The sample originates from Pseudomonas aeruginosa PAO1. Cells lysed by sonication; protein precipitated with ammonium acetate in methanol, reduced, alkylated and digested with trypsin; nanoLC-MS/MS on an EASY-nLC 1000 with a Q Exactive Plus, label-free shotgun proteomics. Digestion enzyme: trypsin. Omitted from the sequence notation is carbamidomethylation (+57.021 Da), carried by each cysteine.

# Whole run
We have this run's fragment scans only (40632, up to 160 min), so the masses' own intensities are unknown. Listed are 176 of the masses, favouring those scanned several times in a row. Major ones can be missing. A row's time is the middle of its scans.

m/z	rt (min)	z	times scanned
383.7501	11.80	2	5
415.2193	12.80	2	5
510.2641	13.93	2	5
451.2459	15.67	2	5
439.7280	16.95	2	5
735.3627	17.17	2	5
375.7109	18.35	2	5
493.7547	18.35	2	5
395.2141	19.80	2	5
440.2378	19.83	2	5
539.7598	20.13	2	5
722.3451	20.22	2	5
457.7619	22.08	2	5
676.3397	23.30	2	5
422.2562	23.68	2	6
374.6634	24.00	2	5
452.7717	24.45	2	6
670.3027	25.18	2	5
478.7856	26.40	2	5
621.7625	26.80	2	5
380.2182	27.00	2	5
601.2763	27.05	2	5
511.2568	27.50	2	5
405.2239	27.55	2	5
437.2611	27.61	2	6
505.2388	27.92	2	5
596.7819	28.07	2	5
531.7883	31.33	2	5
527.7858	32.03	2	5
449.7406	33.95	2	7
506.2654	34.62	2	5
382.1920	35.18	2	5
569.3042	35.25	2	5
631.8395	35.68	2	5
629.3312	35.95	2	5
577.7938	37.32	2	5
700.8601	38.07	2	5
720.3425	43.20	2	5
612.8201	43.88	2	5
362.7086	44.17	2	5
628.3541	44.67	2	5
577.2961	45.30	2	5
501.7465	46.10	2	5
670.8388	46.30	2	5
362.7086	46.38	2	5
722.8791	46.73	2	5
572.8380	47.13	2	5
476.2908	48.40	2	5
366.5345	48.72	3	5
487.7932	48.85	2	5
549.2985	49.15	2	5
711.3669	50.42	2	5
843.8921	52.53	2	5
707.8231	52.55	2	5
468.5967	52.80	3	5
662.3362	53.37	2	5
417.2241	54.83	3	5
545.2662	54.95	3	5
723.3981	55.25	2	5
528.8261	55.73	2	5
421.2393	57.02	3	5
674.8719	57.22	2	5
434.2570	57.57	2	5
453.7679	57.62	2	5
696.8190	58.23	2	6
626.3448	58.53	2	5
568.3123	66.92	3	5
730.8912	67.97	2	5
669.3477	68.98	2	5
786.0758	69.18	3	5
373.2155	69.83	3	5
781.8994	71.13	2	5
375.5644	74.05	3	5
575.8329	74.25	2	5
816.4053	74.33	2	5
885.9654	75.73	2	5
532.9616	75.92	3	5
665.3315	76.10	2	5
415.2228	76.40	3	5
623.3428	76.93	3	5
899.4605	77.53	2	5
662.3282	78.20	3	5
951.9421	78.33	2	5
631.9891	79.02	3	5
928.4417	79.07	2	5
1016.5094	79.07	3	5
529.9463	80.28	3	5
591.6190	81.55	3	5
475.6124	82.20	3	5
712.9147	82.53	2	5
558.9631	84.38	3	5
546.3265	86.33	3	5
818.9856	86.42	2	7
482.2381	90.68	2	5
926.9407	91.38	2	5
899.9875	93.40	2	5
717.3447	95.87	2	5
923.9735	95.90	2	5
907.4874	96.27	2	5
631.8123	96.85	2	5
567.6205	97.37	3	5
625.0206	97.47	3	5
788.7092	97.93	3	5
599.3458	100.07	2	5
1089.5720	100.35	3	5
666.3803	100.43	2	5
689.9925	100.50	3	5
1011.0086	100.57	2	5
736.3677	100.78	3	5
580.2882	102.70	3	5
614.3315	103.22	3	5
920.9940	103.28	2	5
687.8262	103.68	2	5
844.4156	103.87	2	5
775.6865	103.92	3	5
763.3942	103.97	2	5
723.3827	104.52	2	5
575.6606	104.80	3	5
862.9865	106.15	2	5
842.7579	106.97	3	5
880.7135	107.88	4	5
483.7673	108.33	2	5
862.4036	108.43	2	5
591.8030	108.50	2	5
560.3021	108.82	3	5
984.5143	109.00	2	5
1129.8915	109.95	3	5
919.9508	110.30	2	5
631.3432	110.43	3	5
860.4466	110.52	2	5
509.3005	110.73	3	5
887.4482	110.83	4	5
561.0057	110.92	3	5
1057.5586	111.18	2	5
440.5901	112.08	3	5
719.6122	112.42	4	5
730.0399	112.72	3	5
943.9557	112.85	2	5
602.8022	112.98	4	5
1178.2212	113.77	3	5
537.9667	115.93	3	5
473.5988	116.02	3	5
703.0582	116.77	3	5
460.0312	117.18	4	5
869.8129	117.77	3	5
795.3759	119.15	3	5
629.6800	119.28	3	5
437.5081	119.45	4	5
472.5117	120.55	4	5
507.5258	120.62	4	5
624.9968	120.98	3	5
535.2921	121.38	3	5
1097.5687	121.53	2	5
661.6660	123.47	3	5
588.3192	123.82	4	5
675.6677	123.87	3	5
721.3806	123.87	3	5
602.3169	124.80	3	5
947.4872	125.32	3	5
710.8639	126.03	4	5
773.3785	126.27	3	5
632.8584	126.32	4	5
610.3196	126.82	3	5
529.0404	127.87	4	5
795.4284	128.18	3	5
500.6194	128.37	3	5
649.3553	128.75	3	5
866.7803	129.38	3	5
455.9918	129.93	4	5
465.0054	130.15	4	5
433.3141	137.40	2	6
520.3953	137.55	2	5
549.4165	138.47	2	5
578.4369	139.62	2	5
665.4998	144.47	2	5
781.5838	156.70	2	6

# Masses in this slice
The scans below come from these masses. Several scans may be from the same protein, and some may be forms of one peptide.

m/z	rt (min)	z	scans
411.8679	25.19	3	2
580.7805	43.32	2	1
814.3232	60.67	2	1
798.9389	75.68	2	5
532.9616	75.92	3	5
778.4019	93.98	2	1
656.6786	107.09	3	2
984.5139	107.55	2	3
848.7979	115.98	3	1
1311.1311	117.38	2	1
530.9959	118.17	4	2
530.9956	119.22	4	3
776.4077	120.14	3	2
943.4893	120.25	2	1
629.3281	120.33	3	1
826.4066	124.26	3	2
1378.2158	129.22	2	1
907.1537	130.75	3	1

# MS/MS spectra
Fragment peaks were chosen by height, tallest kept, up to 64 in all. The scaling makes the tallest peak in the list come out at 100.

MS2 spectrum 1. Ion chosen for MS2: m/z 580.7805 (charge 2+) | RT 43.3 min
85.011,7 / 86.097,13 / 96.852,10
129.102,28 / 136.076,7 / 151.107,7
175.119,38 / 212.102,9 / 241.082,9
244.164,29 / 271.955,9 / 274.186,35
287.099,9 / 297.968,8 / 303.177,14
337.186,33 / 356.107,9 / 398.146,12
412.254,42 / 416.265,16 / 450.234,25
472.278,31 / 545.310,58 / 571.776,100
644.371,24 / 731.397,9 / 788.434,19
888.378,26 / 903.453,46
Fragment assignments:
  175.119 y1 +R
  303.177 y2 +Q
  416.265 y3 +I
  545.310 y4 +E
  644.371 y5 +V
  731.397 y6 +S
  788.434 y7 +G
  903.453 y8 +D
  241.082 b2-NH3
  356.107 b3-NH3
  571.776 precursor-H2O²⁺
  86.097 L/I immonium
Proposed peptide: QEDGSVEIQR
Confidence: 99%
Source protein: Probable transmembrane sensor (PA1364, Q9I3Y0)

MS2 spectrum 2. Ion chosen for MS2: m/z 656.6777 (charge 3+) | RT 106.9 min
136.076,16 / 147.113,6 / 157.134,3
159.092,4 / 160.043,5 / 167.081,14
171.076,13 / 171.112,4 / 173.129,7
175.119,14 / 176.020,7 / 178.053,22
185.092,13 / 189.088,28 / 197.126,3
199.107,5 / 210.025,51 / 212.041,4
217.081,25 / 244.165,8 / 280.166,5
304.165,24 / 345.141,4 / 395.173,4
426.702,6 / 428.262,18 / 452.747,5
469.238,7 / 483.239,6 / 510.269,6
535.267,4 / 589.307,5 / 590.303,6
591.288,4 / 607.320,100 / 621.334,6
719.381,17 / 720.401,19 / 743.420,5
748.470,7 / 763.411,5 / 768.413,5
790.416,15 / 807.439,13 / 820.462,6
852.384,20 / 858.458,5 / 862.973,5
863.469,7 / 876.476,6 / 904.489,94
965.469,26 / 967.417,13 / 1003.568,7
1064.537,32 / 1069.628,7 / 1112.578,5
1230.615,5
Fragment assignments:
  175.119 y1 +R
  510.269 y4 +TFS
  607.320 y5 +P
  304.165 y5²⁺
  720.401 y6 +I
  807.439 y7 +S
  904.489 y8 +P
  452.747 y8²⁺
  1003.568 y9 +V
  876.476 y15²⁺
  217.081 b2 +SE
  345.141 b3 +Q
  852.384 b7
  426.702 b7²⁺
  965.469 b8 +L
  483.239 b8²⁺
  1064.537 b9 +V
  589.307 y5-H2O
  790.416 y7-NH3
  1230.615 b11-H2O
  189.088 a2
  167.081 int(PS-H2O)
  171.112 int(PT-CO)
  185.092 int(PS)
  199.107 int(PT)
Proposed peptide: SEQLQEHLVPSIPTFSR
Confidence: 99%
Source protein: RNA polymerase sigma factor RpoD (ALP65_01524, A0A3M5DJC0)

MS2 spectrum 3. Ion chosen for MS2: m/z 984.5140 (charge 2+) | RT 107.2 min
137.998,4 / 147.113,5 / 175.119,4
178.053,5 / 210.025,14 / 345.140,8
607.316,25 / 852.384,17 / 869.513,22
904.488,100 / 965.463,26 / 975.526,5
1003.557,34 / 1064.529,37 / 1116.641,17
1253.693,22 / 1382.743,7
Same neutral mass as scan 2, at another charge and at about the same time. Recurring here: scan 2's b3, b7, b8, b9, y1, y5, y8 and y9.
Fragment assignments:
  175.119 y1 +R
  607.316 y5
  904.488 y8 +PSI
  1003.557 y9 +V
  1116.641 y10 +L
  1253.693 y11 +H
  1382.743 y12 +E
  345.140 b3 +SEQ
  852.384 b7
  965.463 b8 +L
  1064.529 b9 +V
Proposed peptide: SEQLQEHLVPSIPTFSR
Confidence: 99%
Source protein: RNA polymerase sigma factor RpoD (ALP65_01524, A0A3M5DJC0)

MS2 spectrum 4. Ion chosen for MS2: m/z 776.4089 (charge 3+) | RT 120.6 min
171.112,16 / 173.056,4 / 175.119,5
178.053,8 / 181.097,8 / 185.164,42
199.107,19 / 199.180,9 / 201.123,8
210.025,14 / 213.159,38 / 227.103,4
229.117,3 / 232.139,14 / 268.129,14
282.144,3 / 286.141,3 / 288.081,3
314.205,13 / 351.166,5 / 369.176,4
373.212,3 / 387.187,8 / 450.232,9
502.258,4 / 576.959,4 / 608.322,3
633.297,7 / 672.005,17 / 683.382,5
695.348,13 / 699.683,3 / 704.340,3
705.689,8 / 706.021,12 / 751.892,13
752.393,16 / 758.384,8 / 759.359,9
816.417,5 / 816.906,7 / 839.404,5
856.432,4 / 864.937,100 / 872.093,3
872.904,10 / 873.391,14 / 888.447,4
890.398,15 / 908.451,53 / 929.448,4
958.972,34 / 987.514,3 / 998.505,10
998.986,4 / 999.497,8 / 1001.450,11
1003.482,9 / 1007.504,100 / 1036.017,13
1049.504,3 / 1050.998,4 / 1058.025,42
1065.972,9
Fragment assignments:
  175.119 y1 +R
  232.139 y2 +G
  181.097 y3²⁺ +E
  608.322 y10²⁺
  695.348 y12²⁺ +SS
  751.892 y13²⁺ +L
  816.417 y14²⁺ +E
  864.937 y15²⁺ +P
  908.451 y16²⁺ +S
  958.972 y17²⁺ +T
  1007.504 y18²⁺ +P
  672.005 y18³⁺
  1058.025 y19²⁺ +T
  705.689 y19³⁺
  213.159 b2 +LV
  314.205 b3 +T
  373.212 y6-H2O²⁺
  856.432 y15-NH3²⁺
  998.505 y18-H2O²⁺
  998.986 y18-NH3²⁺
  1049.504 y19-NH3²⁺
  185.164 a2
  171.112 int(TP-CO)
  199.107 int(TP)
  201.123 int(VT)
  227.103 int(PE)
  229.117 int(VE)
  268.129 int(PTS-H2O)
  286.141 int(PTS)
  387.187 int(TPTS)
  706.021 y19³⁺+i
  752.393 y13²⁺+i
Proposed peptide: LVTPTSPELSSGFTFFRVEGR
Confidence: 99%
Source protein: RNA polymerase sigma factor RpoD (ALP65_01524, A0A3M5DJC0)

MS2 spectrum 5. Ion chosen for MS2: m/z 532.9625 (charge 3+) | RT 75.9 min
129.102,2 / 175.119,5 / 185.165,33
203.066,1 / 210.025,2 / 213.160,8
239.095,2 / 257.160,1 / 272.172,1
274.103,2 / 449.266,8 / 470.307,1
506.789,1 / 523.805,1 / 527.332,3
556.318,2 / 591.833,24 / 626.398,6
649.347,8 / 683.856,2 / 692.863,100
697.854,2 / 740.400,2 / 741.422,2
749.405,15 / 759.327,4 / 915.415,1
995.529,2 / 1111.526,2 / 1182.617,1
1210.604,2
Fragment assignments:
  175.119 y1 +R
  470.307 y4 +PVV
  527.332 y5 +G
  626.398 y6 +V
  741.422 y7 +D
  449.266 y8²⁺ +R
  556.318 y10²⁺ +VD
  591.833 y11²⁺ +A
  649.347 y12²⁺ +D
  692.863 y13²⁺ +S
  749.405 y14²⁺ +I
  213.160 b2 +VI
  257.160 y2-NH3
  995.529 y9-NH3
  683.856 y13-H2O²⁺
  740.400 y14-H2O²⁺
  185.165 a2
  203.066 int(SD)
  274.103 int(SDA)
Proposed peptide: VISDAVDRDVGPVVR
Confidence: 99%
Source protein: RNA polymerase sigma factor RpoD (ALP65_01524, A0A3M5DJC0)

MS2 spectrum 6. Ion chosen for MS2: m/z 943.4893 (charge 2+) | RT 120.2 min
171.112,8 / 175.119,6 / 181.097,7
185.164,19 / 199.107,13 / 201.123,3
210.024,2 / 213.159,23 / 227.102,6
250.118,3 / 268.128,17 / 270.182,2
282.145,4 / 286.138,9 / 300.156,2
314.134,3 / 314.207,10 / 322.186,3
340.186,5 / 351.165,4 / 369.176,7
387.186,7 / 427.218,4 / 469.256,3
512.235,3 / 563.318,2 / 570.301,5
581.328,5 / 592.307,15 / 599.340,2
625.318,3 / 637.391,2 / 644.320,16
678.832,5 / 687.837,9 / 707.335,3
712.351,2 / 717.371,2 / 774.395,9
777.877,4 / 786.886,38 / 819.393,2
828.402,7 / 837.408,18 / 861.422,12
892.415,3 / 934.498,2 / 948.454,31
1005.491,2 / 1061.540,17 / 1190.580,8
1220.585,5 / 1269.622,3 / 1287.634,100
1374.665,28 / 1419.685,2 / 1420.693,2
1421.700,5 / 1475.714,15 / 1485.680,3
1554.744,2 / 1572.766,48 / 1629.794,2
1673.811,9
Relative to scan 4, this peptide measures about 441.24 Da lighter. The peaks in common include that scan's b2, b3 and y1. Shifted by that mass, divided by the ion's charge: that scan's y15²⁺ to 644.320 (y11²⁺ here), y16²⁺ to 687.837 (y12²⁺ here), y18²⁺ to 786.886 (y14²⁺ here), y19²⁺ to 837.408 (y15²⁺ here).
Fragment assignments:
  175.119 y1 +R
  322.186 y2 +F
  469.256 y3 +F
  570.301 y4 +T
  717.371 y5 +F
  774.395 y6 +G
  861.422 y7 +S
  948.454 y8 +S
  1061.540 y9 +L
  1190.580 y10 +E
  1287.634 y11 +P
  644.320 y11²⁺
  1374.665 y12 +S
  687.837 y12²⁺
  1475.714 y13 +T
  1572.766 y14 +P
  786.886 y14²⁺
  1673.811 y15 +T
  837.408 y15²⁺
  213.159 b2 +LV
  314.207 b3 +T
  599.340 b6 +PTS
  1269.622 y11-H2O
  678.832 y12-H2O²⁺
  1554.744 y14-H2O
  777.877 y14-H2O²⁺
  828.402 y15-H2O²⁺
  581.328 b6-H2O
  185.164 a2
  171.112 int(TP-CO)
  181.097 int(TP-H2O)
  199.107 int(TP)
  201.123 int(VT)
  227.102 int(PE)
  268.128 int(PTS-H2O)
  282.145 int(TPT-H2O)
  286.138 int(PTS)
  300.156 int(TPT)
  314.134 int(SPE)
  340.186 int(PEL)
  387.186 int(TPTS)
  427.218 int(SPEL)
  512.235 int(PTSPE)
  625.318 int(PTSPEL)
Proposed peptide: LVTPTSPELSSGFTFFR
Confidence: 99%
Source protein: RNA polymerase sigma factor RpoD (ALP65_01524, A0A3M5DJC0)

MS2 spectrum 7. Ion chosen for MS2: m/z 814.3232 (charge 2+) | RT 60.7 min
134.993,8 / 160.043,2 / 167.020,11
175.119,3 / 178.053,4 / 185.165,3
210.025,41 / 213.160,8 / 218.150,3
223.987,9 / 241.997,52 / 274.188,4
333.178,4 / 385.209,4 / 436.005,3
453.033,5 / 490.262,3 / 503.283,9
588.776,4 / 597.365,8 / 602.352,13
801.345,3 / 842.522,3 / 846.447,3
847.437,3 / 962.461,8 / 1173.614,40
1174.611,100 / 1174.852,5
Fragment assignments: no assignments
Proposed peptide: no peptide assigned

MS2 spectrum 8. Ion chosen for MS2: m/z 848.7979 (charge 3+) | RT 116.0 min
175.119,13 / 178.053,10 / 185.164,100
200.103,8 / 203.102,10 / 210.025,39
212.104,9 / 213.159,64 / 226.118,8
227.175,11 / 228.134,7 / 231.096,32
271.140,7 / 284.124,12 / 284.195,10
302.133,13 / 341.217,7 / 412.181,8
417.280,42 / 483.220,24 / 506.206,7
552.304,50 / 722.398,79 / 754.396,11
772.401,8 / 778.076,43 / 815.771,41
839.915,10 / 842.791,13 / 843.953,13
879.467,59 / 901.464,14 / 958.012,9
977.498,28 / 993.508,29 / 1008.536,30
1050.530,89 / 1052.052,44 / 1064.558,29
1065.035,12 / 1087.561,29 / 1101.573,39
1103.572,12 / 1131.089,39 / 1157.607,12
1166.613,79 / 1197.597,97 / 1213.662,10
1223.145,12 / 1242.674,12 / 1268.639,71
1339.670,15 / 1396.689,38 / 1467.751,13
Fragment assignments: no assignments
Proposed peptide: no reliable match
Seems to contain ions of: TEAGAAFGNPMVYLEK, 2+, precursor 849.41. Ions: b2 231.096, b3 302.133, y4 552.304, y7 879.467, y8 993.508, y9 1050.530, y10 1197.597, y11 1268.639, y12 1339.670, y13 1396.689

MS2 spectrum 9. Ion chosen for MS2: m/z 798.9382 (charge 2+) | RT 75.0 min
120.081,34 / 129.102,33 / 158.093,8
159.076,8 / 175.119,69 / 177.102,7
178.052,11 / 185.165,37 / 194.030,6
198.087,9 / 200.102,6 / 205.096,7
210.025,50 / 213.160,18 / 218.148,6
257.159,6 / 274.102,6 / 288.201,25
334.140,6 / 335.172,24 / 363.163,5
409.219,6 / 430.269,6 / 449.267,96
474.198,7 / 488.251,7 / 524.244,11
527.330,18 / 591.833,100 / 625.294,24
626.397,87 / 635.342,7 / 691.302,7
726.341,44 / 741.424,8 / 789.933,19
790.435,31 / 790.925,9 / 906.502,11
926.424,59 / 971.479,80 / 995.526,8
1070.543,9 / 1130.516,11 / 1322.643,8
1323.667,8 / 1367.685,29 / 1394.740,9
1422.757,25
The same neutral mass as scan 5, at another charge. The peaks in common include that scan's b2, y1, y5, y6, y7, y8²⁺ and y11²⁺.
Fragment assignments:
  175.119 y1 +R
  527.330 y5
  626.397 y6 +V
  741.424 y7 +D
  449.267 y8²⁺ +R
  591.833 y11²⁺ +AVD
  213.160 b2 +VI
  971.479 b9
  1070.543 b10 +V
  1422.757 b14
  158.093 y1-NH3
  257.159 y2-NH3
  995.526 y9-NH3
  1367.685 y13-NH3
  185.165 a2
  789.933 precursor-H2O²⁺
  274.102 int(SDA)
  790.435 precursor-H2O²⁺+i
Proposed peptide: VISDAVDRDVGPVVR
Confidence: 99%
Source protein: RNA polymerase sigma factor RpoD (ALP65_01524, A0A3M5DJC0)

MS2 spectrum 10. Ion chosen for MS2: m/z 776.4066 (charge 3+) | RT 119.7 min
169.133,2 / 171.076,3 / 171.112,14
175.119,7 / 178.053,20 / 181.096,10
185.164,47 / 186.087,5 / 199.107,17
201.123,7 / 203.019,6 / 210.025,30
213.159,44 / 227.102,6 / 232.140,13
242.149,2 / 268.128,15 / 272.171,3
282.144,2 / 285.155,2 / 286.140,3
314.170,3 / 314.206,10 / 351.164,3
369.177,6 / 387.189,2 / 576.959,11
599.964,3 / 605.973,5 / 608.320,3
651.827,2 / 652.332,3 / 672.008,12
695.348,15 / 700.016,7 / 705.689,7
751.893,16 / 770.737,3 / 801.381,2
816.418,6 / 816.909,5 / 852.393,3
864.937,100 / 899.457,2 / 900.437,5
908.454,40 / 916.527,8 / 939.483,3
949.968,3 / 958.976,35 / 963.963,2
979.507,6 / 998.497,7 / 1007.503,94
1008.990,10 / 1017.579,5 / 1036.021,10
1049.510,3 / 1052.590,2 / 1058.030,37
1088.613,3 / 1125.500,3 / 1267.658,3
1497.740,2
Same precursor as scan 4. Recurring here: that scan's y14²⁺, y15²⁺, y16²⁺, y17²⁺, y18²⁺, y18³⁺, y19²⁺ and y19³⁺.
Fragment assignments:
  175.119 y1 +R
  232.140 y2 +G
  181.096 y3²⁺ +E
  608.320 y10²⁺
  651.827 y11²⁺ +S
  695.348 y12²⁺ +S
  751.893 y13²⁺ +L
  816.418 y14²⁺ +E
  864.937 y15²⁺ +P
  908.454 y16²⁺ +S
  958.976 y17²⁺ +T
  1007.503 y18²⁺ +P
  672.008 y18³⁺
  1058.030 y19²⁺ +T
  705.689 y19³⁺
  213.159 b2 +LV
  314.206 b3 +T
  899.457 y16-H2O²⁺
  949.968 y17-H2O²⁺
  998.497 y18-H2O²⁺
  1049.510 y19-NH3²⁺
  185.164 a2
  770.737 precursor-NH3³⁺
  171.112 int(TP-CO)
  199.107 int(TP)
  201.123 int(VT)
  227.102 int(PE)
  268.128 int(PTS-H2O)
  286.140 int(PTS)
  387.189 int(TPTS)
  652.332 y11²⁺+i
Proposed peptide: LVTPTSPELSSGFTFFRVEGR
Confidence: 99%
Source protein: RNA polymerase sigma factor RpoD (ALP65_01524, A0A3M5DJC0)

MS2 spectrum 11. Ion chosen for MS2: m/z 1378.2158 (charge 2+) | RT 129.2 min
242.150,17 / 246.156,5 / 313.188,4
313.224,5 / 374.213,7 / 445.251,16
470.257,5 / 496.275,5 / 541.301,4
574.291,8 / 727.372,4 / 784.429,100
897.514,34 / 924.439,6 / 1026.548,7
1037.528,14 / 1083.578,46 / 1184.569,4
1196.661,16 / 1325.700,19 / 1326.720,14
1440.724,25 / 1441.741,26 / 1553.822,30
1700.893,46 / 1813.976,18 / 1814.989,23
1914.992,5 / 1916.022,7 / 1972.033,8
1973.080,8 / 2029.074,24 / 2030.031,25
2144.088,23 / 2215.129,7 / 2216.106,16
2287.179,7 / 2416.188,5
Fragment assignments:
  246.156 y2 +AR
  374.213 y3 +Q
  445.251 y4 +A
  574.291 y5 +E
  784.429 y7 +PL
  897.514 y8 +L
  1026.548 y9 +E
  1083.578 y10 +G
  1196.661 y11 +I
  1325.700 y12 +E
  1440.724 y13 +D
  1553.822 y14 +L
  1700.893 y15 +F
  1813.976 y16 +L
  1914.992 y17 +T
  1972.033 y18 +G
  2029.074 y19 +G
  2144.088 y20 +D
  2215.129 y21 +A
  242.150 b3 +AGL
  470.257 b5 +VE
  541.301 b6 +A
  727.372 b8 +AD
  924.439 b11-H2O
  1037.528 b12-H2O
  1814.989 y16+i
Proposed peptide: AGLVEAADGGTLFLDEIGELPLEAQAR
Confidence: 99%
Source protein: Alginate biosynthesis transcriptional regulatory protein AlgB (cbrB, Q9HV73)

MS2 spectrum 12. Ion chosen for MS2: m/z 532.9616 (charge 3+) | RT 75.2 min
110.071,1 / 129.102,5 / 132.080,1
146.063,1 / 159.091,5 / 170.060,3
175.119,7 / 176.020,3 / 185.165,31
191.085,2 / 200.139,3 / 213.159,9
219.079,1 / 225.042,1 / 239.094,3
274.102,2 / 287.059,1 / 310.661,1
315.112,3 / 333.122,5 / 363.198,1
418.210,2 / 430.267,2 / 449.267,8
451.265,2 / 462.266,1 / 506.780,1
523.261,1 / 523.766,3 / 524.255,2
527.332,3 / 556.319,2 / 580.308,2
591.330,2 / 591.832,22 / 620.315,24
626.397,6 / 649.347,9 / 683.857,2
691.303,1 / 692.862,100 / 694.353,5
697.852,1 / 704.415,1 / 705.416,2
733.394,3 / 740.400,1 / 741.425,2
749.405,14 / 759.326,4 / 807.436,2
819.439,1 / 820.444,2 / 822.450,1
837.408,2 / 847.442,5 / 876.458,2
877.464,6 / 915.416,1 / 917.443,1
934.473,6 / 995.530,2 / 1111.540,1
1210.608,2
The same neutral mass as scan 9, at another charge and at about the same time. Recurring here: that scan's b2, y1, y5, y6, y7, y8²⁺ and y11²⁺.
Fragment assignments:
  175.119 y1 +R
  527.332 y5
  626.397 y6 +V
  741.425 y7 +D
  449.267 y8²⁺ +R
  506.780 y9²⁺ +D
  556.319 y10²⁺ +V
  591.832 y11²⁺ +A
  649.347 y12²⁺ +D
  692.862 y13²⁺ +S
  749.405 y14²⁺ +I
  213.159 b2 +VI
  995.530 y9-NH3
  683.857 y13-H2O²⁺
  740.400 y14-H2O²⁺
  185.165 a2
  274.102 int(SDA)
Proposed peptide: VISDAVDRDVGPVVR
Confidence: 99%
Source protein: RNA polymerase sigma factor RpoD (ALP65_01524, A0A3M5DJC0)

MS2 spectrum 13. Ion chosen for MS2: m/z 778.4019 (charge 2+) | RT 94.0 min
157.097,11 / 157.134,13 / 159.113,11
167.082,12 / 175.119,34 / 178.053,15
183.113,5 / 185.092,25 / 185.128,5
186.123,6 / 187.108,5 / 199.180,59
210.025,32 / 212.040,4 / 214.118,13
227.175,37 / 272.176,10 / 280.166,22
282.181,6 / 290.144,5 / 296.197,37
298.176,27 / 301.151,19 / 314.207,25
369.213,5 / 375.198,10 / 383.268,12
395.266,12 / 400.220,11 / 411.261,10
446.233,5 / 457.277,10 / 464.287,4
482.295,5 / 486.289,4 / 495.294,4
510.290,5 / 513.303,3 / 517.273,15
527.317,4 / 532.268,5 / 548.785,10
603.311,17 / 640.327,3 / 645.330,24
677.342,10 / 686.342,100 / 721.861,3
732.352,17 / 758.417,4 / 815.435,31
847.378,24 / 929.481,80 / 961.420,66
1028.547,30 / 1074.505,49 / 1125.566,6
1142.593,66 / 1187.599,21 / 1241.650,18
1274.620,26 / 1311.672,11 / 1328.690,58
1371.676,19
Fragment assignments:
  175.119 y1 +R
  290.144 y2 +D
  532.268 y4 +EI
  603.311 y5 +A
  732.352 y6 +E
  847.378 y7 +D
  961.420 y8 +N
  1074.505 y9 +L
  1187.599 y10 +L
  1274.620 y11 +S
  1371.676 y12 +P
  686.342 y12²⁺
  721.861 y13²⁺ +A
  185.128 b2 +LA
  282.181 b3 +P
  369.213 b4 +S
  482.295 b5 +L
  677.342 y12-H2O²⁺
  464.287 b5-H2O
  157.134 a2
  280.166 int(PSL-H2O)
  298.176 int(PSL)
  411.261 int(PSLL)
  640.327 int(PSLLND)
Proposed peptide: LAPSLLNDEAEIDR
Confidence: 99%
Source protein: RNA polymerase sigma factor RpoD (ALP65_01524, A0A3M5DJC0)
Probably mixed in: IISVNVNGIQAAAER, 2+, precursor 777.93. Ions: b2 227.175, b3 314.207, y3 375.198, y4 446.233, y5 517.273, b5 527.317, y6 645.330, y7 758.417, y8 815.435, y9 929.481, y10 1028.547, y11 1142.593, y12 1241.650, y13 1328.690

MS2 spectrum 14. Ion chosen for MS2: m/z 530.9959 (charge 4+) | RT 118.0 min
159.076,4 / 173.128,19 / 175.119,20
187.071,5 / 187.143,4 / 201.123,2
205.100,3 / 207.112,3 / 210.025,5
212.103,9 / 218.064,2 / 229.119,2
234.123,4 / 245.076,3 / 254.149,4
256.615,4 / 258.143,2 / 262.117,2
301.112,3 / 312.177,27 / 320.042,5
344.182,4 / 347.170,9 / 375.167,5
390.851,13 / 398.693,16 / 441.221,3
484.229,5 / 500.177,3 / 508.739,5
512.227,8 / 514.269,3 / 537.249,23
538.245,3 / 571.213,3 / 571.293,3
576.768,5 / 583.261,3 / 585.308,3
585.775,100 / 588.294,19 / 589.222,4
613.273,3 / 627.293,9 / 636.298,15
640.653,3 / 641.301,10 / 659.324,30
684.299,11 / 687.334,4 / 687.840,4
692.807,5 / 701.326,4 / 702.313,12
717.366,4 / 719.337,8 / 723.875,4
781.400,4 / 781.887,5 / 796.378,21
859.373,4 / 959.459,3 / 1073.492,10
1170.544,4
Fragment assignments:
  175.119 y1 +R
  312.177 y2 +H
  441.221 y3 +E
  588.294 y4 +F
  659.324 y5 +A
  796.378 y6 +H
  398.693 y6²⁺
  959.459 y7 +Y
  508.739 y8²⁺ +G
  1073.492 y9 +G
  537.249 y9²⁺
  1170.544 y10 +P
  585.775 y10²⁺
  390.851 y10³⁺
  636.298 y11²⁺ +T
  187.071 b2 +AD
  301.112 b3 +N
  719.337 b7
  576.768 y10-H2O²⁺
  627.293 y11-H2O²⁺
  692.807 y12-H2O²⁺
  589.222 b6-NH3
  701.326 b7-H2O
  702.313 b7-NH3
  159.076 a2
  212.103 int(PGG)
  234.123 int(NF-CO)
  262.117 int(NF)
  375.167 int(PGGY)
  512.227 int(PGGYH)
  583.261 int(PGGYHA)
Proposed peptide: ADNFGTLMTPGGYHAFEHR
Confidence: 99%
Source protein: RNA polymerase sigma factor RpoD (ALP65_01524, A0A3M5DJC0)

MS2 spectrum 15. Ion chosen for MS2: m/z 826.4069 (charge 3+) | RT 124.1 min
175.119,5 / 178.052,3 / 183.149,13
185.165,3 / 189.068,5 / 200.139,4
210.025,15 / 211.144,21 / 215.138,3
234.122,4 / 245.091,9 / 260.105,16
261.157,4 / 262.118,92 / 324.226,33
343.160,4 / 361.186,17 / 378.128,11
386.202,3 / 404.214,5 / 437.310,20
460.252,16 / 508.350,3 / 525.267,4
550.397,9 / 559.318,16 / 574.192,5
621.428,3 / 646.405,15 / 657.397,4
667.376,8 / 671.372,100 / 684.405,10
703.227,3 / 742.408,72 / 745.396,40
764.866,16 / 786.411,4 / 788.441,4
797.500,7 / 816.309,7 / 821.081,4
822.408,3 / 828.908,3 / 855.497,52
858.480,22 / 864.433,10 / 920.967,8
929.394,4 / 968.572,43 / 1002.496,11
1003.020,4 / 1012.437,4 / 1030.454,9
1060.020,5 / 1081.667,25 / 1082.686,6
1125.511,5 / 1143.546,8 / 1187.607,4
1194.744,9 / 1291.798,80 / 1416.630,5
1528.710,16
Fragment assignments:
  175.119 y1 +R
  657.397 y6
  788.441 y7 +M
  1528.710 y13
  764.866 y13²⁺
  828.908 y14²⁺ +K
  864.433 y15²⁺ +A
  920.967 y16²⁺ +I
  1002.496 y17²⁺ +Y
  1060.020 y18²⁺ +D
  189.068 b2 +MG
  260.105 b3 +A
  1143.546 b21-NH3²⁺
Proposed peptide: MGAVDYIAKPFDHDEMLQAVAR
Confidence: 90%
Source protein: Alginate biosynthesis transcriptional regulatory protein AlgB (cbrB, Q9HV73)
Probably mixed in: LTPSNCDELLFDDVIWVNQAK, 3+, precursor 826.41. Ions: b2 215.138, y4 460.252, y5 559.318, y6 745.396, y7 858.480, y10 1187.607

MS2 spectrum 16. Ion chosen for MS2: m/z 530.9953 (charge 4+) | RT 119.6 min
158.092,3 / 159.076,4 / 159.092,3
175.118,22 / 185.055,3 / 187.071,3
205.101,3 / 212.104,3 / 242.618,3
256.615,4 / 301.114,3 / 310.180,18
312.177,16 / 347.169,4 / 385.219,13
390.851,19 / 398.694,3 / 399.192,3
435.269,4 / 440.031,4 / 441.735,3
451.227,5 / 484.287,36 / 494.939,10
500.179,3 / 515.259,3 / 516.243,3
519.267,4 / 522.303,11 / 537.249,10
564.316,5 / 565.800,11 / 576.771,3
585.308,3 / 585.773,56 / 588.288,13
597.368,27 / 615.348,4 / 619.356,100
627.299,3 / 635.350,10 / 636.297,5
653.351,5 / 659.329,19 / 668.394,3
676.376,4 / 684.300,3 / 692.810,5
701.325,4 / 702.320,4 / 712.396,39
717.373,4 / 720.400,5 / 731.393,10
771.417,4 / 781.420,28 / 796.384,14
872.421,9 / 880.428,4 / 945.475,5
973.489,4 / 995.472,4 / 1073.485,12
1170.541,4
The same precursor as scan 14, but 2 min later. Recurring here: scan 14's y6, y6²⁺, y9, y9²⁺, y10, y10²⁺, y10³⁺ and y11²⁺.
Fragment assignments:
  175.118 y1 +R
  312.177 y2 +H
  588.288 y4 +FE
  659.329 y5 +A
  796.384 y6 +H
  398.694 y6²⁺
  1073.485 y9 +GGY
  537.249 y9²⁺
  1170.541 y10 +P
  585.773 y10²⁺
  390.851 y10³⁺
  636.297 y11²⁺ +T
  187.071 b2 +AD
  301.114 b3 +N
  158.092 y1-NH3
  576.771 y10-H2O²⁺
  627.299 y11-H2O²⁺
  692.810 y12-H2O²⁺
  701.325 b7-H2O
  159.076 a2
  212.104 int(PGG)
Proposed peptide: ADNFGTLMTPGGYHAFEHR
Confidence: 99%
Source protein: RNA polymerase sigma factor RpoD (ALP65_01524, A0A3M5DJC0)

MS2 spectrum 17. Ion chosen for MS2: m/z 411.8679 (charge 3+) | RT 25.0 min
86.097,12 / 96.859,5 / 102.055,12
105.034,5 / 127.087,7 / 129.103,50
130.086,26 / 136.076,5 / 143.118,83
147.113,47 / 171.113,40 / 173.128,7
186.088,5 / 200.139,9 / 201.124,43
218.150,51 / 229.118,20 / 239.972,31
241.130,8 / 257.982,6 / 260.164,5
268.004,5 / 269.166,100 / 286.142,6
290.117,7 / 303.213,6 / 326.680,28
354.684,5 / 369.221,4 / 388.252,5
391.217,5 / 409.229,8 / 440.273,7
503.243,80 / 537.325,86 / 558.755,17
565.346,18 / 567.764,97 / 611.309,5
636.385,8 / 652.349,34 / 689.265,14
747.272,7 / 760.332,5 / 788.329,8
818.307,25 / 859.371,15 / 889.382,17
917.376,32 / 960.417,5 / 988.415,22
Fragment assignments:
  147.113 y1 +K
  218.150 y2 +A
  388.252 y4 +AV
  503.243 y9²⁺
  567.764 y10²⁺ +E
  229.118 b2 +VE
  286.142 b3 +G
  917.376 b8
  129.103 y1-H2O
  130.086 y1-NH3
  200.139 y2-H2O
  558.755 y10-H2O²⁺
  201.124 a2
  889.382 a8
  102.055 E immonium
Proposed peptide: VEGRDCEAVAK
Confidence: 99%
Source protein: RNA polymerase sigma factor RpoD (ALP65_01524, A0A3M5DJC0)

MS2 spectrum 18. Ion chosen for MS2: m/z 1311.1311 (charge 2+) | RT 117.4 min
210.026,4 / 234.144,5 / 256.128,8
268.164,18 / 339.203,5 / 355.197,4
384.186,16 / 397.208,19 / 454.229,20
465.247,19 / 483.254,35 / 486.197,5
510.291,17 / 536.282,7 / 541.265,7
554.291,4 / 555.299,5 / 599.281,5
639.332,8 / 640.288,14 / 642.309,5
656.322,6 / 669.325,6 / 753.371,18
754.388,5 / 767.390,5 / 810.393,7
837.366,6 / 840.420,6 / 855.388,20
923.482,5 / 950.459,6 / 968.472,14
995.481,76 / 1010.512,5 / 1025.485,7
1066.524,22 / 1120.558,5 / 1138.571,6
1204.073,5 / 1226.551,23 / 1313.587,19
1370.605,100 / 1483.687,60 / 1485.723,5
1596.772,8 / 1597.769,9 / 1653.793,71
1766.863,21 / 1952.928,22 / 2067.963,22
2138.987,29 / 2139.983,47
Fragment assignments:
  234.144 y2 +SK
  397.208 y3 +Y
  510.291 y4 +L
  639.332 y5 +E
  767.390 y6 +Q
  995.481 y8 +PM
  1066.524 y9 +A
  1226.551 y10 +C
  1313.587 y11 +S
  1370.605 y12 +G
  1483.687 y13 +I
  1596.772 y14 +I
  1653.793 y15 +G
  1766.863 y16 +I
  1952.928 y18 +GE
  2067.963 y19 +D
  2138.987 y20 +A
  384.186 b5
  483.254 b6 +V
  554.291 b7 +A
  669.325 b8 +D
  855.388 b10 +GE
  968.472 b11 +I
  1025.485 b12 +G
  1138.571 b13 +I
  465.247 b6-H2O
  536.282 b7-H2O
  837.366 b10-H2O
  950.459 b11-H2O
  1120.558 b13-H2O
  256.128 int(ASP)
  268.164 int(PAV)
  339.203 int(PAVA)
  355.197 int(SPAV)
  454.229 int(PAVAD)
  486.197 int(PMQE)
  599.281 int(PMQEL)
  1597.769 y14+i
  2139.983 y20+i
Proposed peptide: GASPAVADGEIGIIGSCAPMQELYSK
Confidence: 99%
Source protein: Alginate biosynthesis transcriptional regulatory protein AlgB (cbrB, Q9HV73)

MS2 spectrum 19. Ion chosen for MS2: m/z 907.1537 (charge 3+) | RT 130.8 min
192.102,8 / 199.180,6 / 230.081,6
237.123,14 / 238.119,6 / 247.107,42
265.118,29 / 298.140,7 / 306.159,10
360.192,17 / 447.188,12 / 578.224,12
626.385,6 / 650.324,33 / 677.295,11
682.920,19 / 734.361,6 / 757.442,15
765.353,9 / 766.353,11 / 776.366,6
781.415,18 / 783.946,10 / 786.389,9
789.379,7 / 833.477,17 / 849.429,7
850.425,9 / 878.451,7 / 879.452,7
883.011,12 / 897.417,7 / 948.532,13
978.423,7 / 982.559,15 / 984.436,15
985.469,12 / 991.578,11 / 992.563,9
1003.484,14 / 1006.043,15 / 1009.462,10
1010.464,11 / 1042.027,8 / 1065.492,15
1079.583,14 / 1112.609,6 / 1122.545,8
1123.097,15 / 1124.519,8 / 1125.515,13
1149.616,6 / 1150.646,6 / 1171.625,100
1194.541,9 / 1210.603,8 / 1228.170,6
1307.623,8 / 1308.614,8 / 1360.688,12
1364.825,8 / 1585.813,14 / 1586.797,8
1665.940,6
Fragment assignments:
  757.442 y7
  982.559 y10 +PGA
  626.385 y12²⁺ +RL
  1364.825 y13 +L
  682.920 y13²⁺
  783.946 y15²⁺ +SD
  1665.940 y16 +V
  833.477 y16²⁺
  883.011 y17²⁺ +V
  948.532 y18²⁺ +M
  1006.043 y19²⁺ +D
  1079.583 y20²⁺ +F
  1123.097 y21²⁺ +S
  1171.625 y22²⁺ +P
  781.415 y22³⁺
  1228.170 y23²⁺ +I
  265.118 b2 +YT
  247.107 b2-H2O
  360.192 b3-H2O
  237.123 a2
  447.188 int(PSFD)
  578.224 int(PSFDM)
  677.295 int(PSFDMV)
Proposed peptide: YTIPSFDMVVSDLRLPGAPGTELIK
Confidence: 99%
Source protein: Alginate biosynthesis transcriptional regulatory protein AlgB (cbrB, Q9HV73)

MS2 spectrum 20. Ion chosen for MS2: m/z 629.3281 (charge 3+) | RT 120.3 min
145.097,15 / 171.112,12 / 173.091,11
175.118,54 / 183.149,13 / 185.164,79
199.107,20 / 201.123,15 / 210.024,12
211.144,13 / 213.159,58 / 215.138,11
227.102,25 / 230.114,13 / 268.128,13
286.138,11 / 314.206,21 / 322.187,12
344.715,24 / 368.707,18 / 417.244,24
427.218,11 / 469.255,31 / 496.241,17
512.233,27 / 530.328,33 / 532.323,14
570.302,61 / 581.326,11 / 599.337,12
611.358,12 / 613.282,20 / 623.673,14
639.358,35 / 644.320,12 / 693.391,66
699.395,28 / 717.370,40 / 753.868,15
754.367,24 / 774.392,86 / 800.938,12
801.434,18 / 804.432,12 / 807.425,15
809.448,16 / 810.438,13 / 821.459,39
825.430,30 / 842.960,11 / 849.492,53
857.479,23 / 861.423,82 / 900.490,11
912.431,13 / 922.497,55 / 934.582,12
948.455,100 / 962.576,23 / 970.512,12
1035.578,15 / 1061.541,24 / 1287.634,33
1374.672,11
Same neutral mass as scan 6, in a different charge state and at about the same time. Shared peaks include that scan's y5, y6, y7, y8, y9, y11, y11²⁺ and y12.
Fragment assignments:
  175.118 y1 +R
  322.187 y2 +F
  469.255 y3 +F
  570.302 y4 +T
  717.370 y5 +F
  774.392 y6 +G
  861.423 y7 +S
  948.455 y8 +S
  1061.541 y9 +L
  1287.634 y11 +PE
  644.320 y11²⁺
  1374.672 y12 +S
  213.159 b2 +LV
  314.206 b3 +T
  599.337 b6 +PTS
  825.430 b8 +PE
  581.326 b6-H2O
  807.425 b8-H2O
  185.164 a2
  171.112 int(TP-CO)
  199.107 int(TP)
  201.123 int(VT)
  227.102 int(PE)
  268.128 int(PTS-H2O)
  286.138 int(PTS)
  427.218 int(SPEL)
  512.233 int(PTSPE)
Proposed peptide: LVTPTSPELSSGFTFFR
Confidence: 99%
Source protein: RNA polymerase sigma factor RpoD (ALP65_01524, A0A3M5DJC0)

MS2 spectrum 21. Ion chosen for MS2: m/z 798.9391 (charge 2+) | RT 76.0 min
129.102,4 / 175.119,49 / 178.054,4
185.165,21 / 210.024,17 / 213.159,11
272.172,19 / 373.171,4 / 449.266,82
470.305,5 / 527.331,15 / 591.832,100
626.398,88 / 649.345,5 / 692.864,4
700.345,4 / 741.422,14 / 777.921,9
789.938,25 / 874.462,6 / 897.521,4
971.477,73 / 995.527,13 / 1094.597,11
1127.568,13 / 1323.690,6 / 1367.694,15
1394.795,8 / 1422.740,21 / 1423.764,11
Same neutral mass as scan 12, at another charge. Recurring here: that scan's y1, y5, y6, y7, y8²⁺, y11²⁺, y12²⁺ and y13²⁺.
Fragment assignments:
  175.119 y1 +R
  470.305 y4 +PVV
  527.331 y5 +G
  626.398 y6 +V
  741.422 y7 +D
  897.521 y8 +R
  449.266 y8²⁺
  591.832 y11²⁺ +AVD
  649.345 y12²⁺ +D
  692.864 y13²⁺ +S
  213.159 b2 +VI
  700.345 b7
  971.477 b9 +RD
  1127.568 b11 +VG
  1323.690 b13 +PV
  995.527 y9-NH3
  1094.597 y10-NH3
  1367.694 y13-NH3
  185.165 a2
  789.938 precursor-H2O²⁺
  373.171 int(SDAV)
Proposed peptide: VISDAVDRDVGPVVR
Confidence: 99%
Source protein: RNA polymerase sigma factor RpoD (ALP65_01524, A0A3M5DJC0)

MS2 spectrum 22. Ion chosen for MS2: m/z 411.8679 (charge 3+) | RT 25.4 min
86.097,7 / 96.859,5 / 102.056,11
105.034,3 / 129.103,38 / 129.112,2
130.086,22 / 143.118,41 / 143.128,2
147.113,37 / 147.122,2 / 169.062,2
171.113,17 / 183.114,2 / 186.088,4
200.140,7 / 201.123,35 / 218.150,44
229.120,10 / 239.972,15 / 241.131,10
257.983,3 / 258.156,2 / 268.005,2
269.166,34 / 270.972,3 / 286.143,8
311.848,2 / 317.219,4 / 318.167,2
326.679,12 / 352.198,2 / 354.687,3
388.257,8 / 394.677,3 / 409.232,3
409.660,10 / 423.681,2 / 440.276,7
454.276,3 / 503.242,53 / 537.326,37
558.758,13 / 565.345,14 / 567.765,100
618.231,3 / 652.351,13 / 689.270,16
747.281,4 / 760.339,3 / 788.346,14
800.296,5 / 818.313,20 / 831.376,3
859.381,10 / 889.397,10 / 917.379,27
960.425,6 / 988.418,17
The same precursor as scan 17 and at about the same time. The peaks in common include that scan's b2, b3, b8, y1, y2, y4, y9²⁺ and y10²⁺.
Fragment assignments:
  147.113 y1 +K
  218.150 y2 +A
  317.219 y3 +V
  388.257 y4 +A
  503.242 y9²⁺
  567.765 y10²⁺ +E
  229.120 b2 +VE
  286.143 b3 +G
  423.681 b7²⁺
  917.379 b8 +A
  129.103 y1-H2O
  130.086 y1-NH3
  200.140 y2-H2O
  558.758 y10-H2O²⁺
  201.123 a2
  143.118 int(AV-CO)
  171.113 int(AV)
  102.056 E immonium
  129.112 R immonium
Proposed peptide: VEGRDCEAVAK
Confidence: 99%
Source protein: RNA polymerase sigma factor RpoD (ALP65_01524, A0A3M5DJC0)

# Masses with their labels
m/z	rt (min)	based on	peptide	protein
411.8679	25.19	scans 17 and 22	VEGRDCEAVAK	RNA polymerase sigma factor RpoD (A0A3M5DJC0)
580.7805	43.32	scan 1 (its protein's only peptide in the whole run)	QEDGSVEIQR	Probable transmembrane sensor (Q9I3Y0) (rests on one peptide)
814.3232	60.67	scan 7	not assigned	-
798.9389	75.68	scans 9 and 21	VISDAVDRDVGPVVR	RNA polymerase sigma factor RpoD (A0A3M5DJC0)
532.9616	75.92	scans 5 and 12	VISDAVDRDVGPVVR	RNA polymerase sigma factor RpoD (A0A3M5DJC0)
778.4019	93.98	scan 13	LAPSLLNDEAEIDR	RNA polymerase sigma factor RpoD (A0A3M5DJC0)
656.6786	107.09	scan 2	SEQLQEHLVPSIPTFSR	RNA polymerase sigma factor RpoD (A0A3M5DJC0)
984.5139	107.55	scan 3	SEQLQEHLVPSIPTFSR	RNA polymerase sigma factor RpoD (A0A3M5DJC0)
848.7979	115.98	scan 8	not assigned	-
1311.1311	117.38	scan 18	GASPAVADGEIGIIGSCAPMQELYSK	cbrB
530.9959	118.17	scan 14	ADNFGTLMTPGGYHAFEHR	RNA polymerase sigma factor RpoD (A0A3M5DJC0)
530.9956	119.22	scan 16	ADNFGTLMTPGGYHAFEHR	RNA polymerase sigma factor RpoD (A0A3M5DJC0)
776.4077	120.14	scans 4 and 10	LVTPTSPELSSGFTFFRVEGR	RNA polymerase sigma factor RpoD (A0A3M5DJC0)
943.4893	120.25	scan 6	LVTPTSPELSSGFTFFR	RNA polymerase sigma factor RpoD (A0A3M5DJC0)
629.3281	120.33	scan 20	LVTPTSPELSSGFTFFR	RNA polymerase sigma factor RpoD (A0A3M5DJC0)
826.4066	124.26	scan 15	MGAVDYIAKPFDHDEMLQAVAR	cbrB
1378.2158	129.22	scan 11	AGLVEAADGGTLFLDEIGELPLEAQAR	cbrB
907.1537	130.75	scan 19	YTIPSFDMVVSDLRLPGAPGTELIK	cbrB

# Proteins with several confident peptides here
- Scans 2, 3, 4, 5, 6, 9, 10, 12, 13, 14, 16, 17, 20, 21 and 22: 7 peptides of RNA polymerase sigma factor RpoD (ALP65_01524, A0A3M5DJC0). These scans cover residues 541-576, 617-644 and 651-679 of its 689 residues.
- Scans 11, 15, 18 and 19: 4 peptides of Alginate biosynthesis transcriptional regulatory protein AlgB (cbrB, Q9HV73). These scans cover residues 41-65, 90-111, 137-162 and 234-260 of its 478 residues.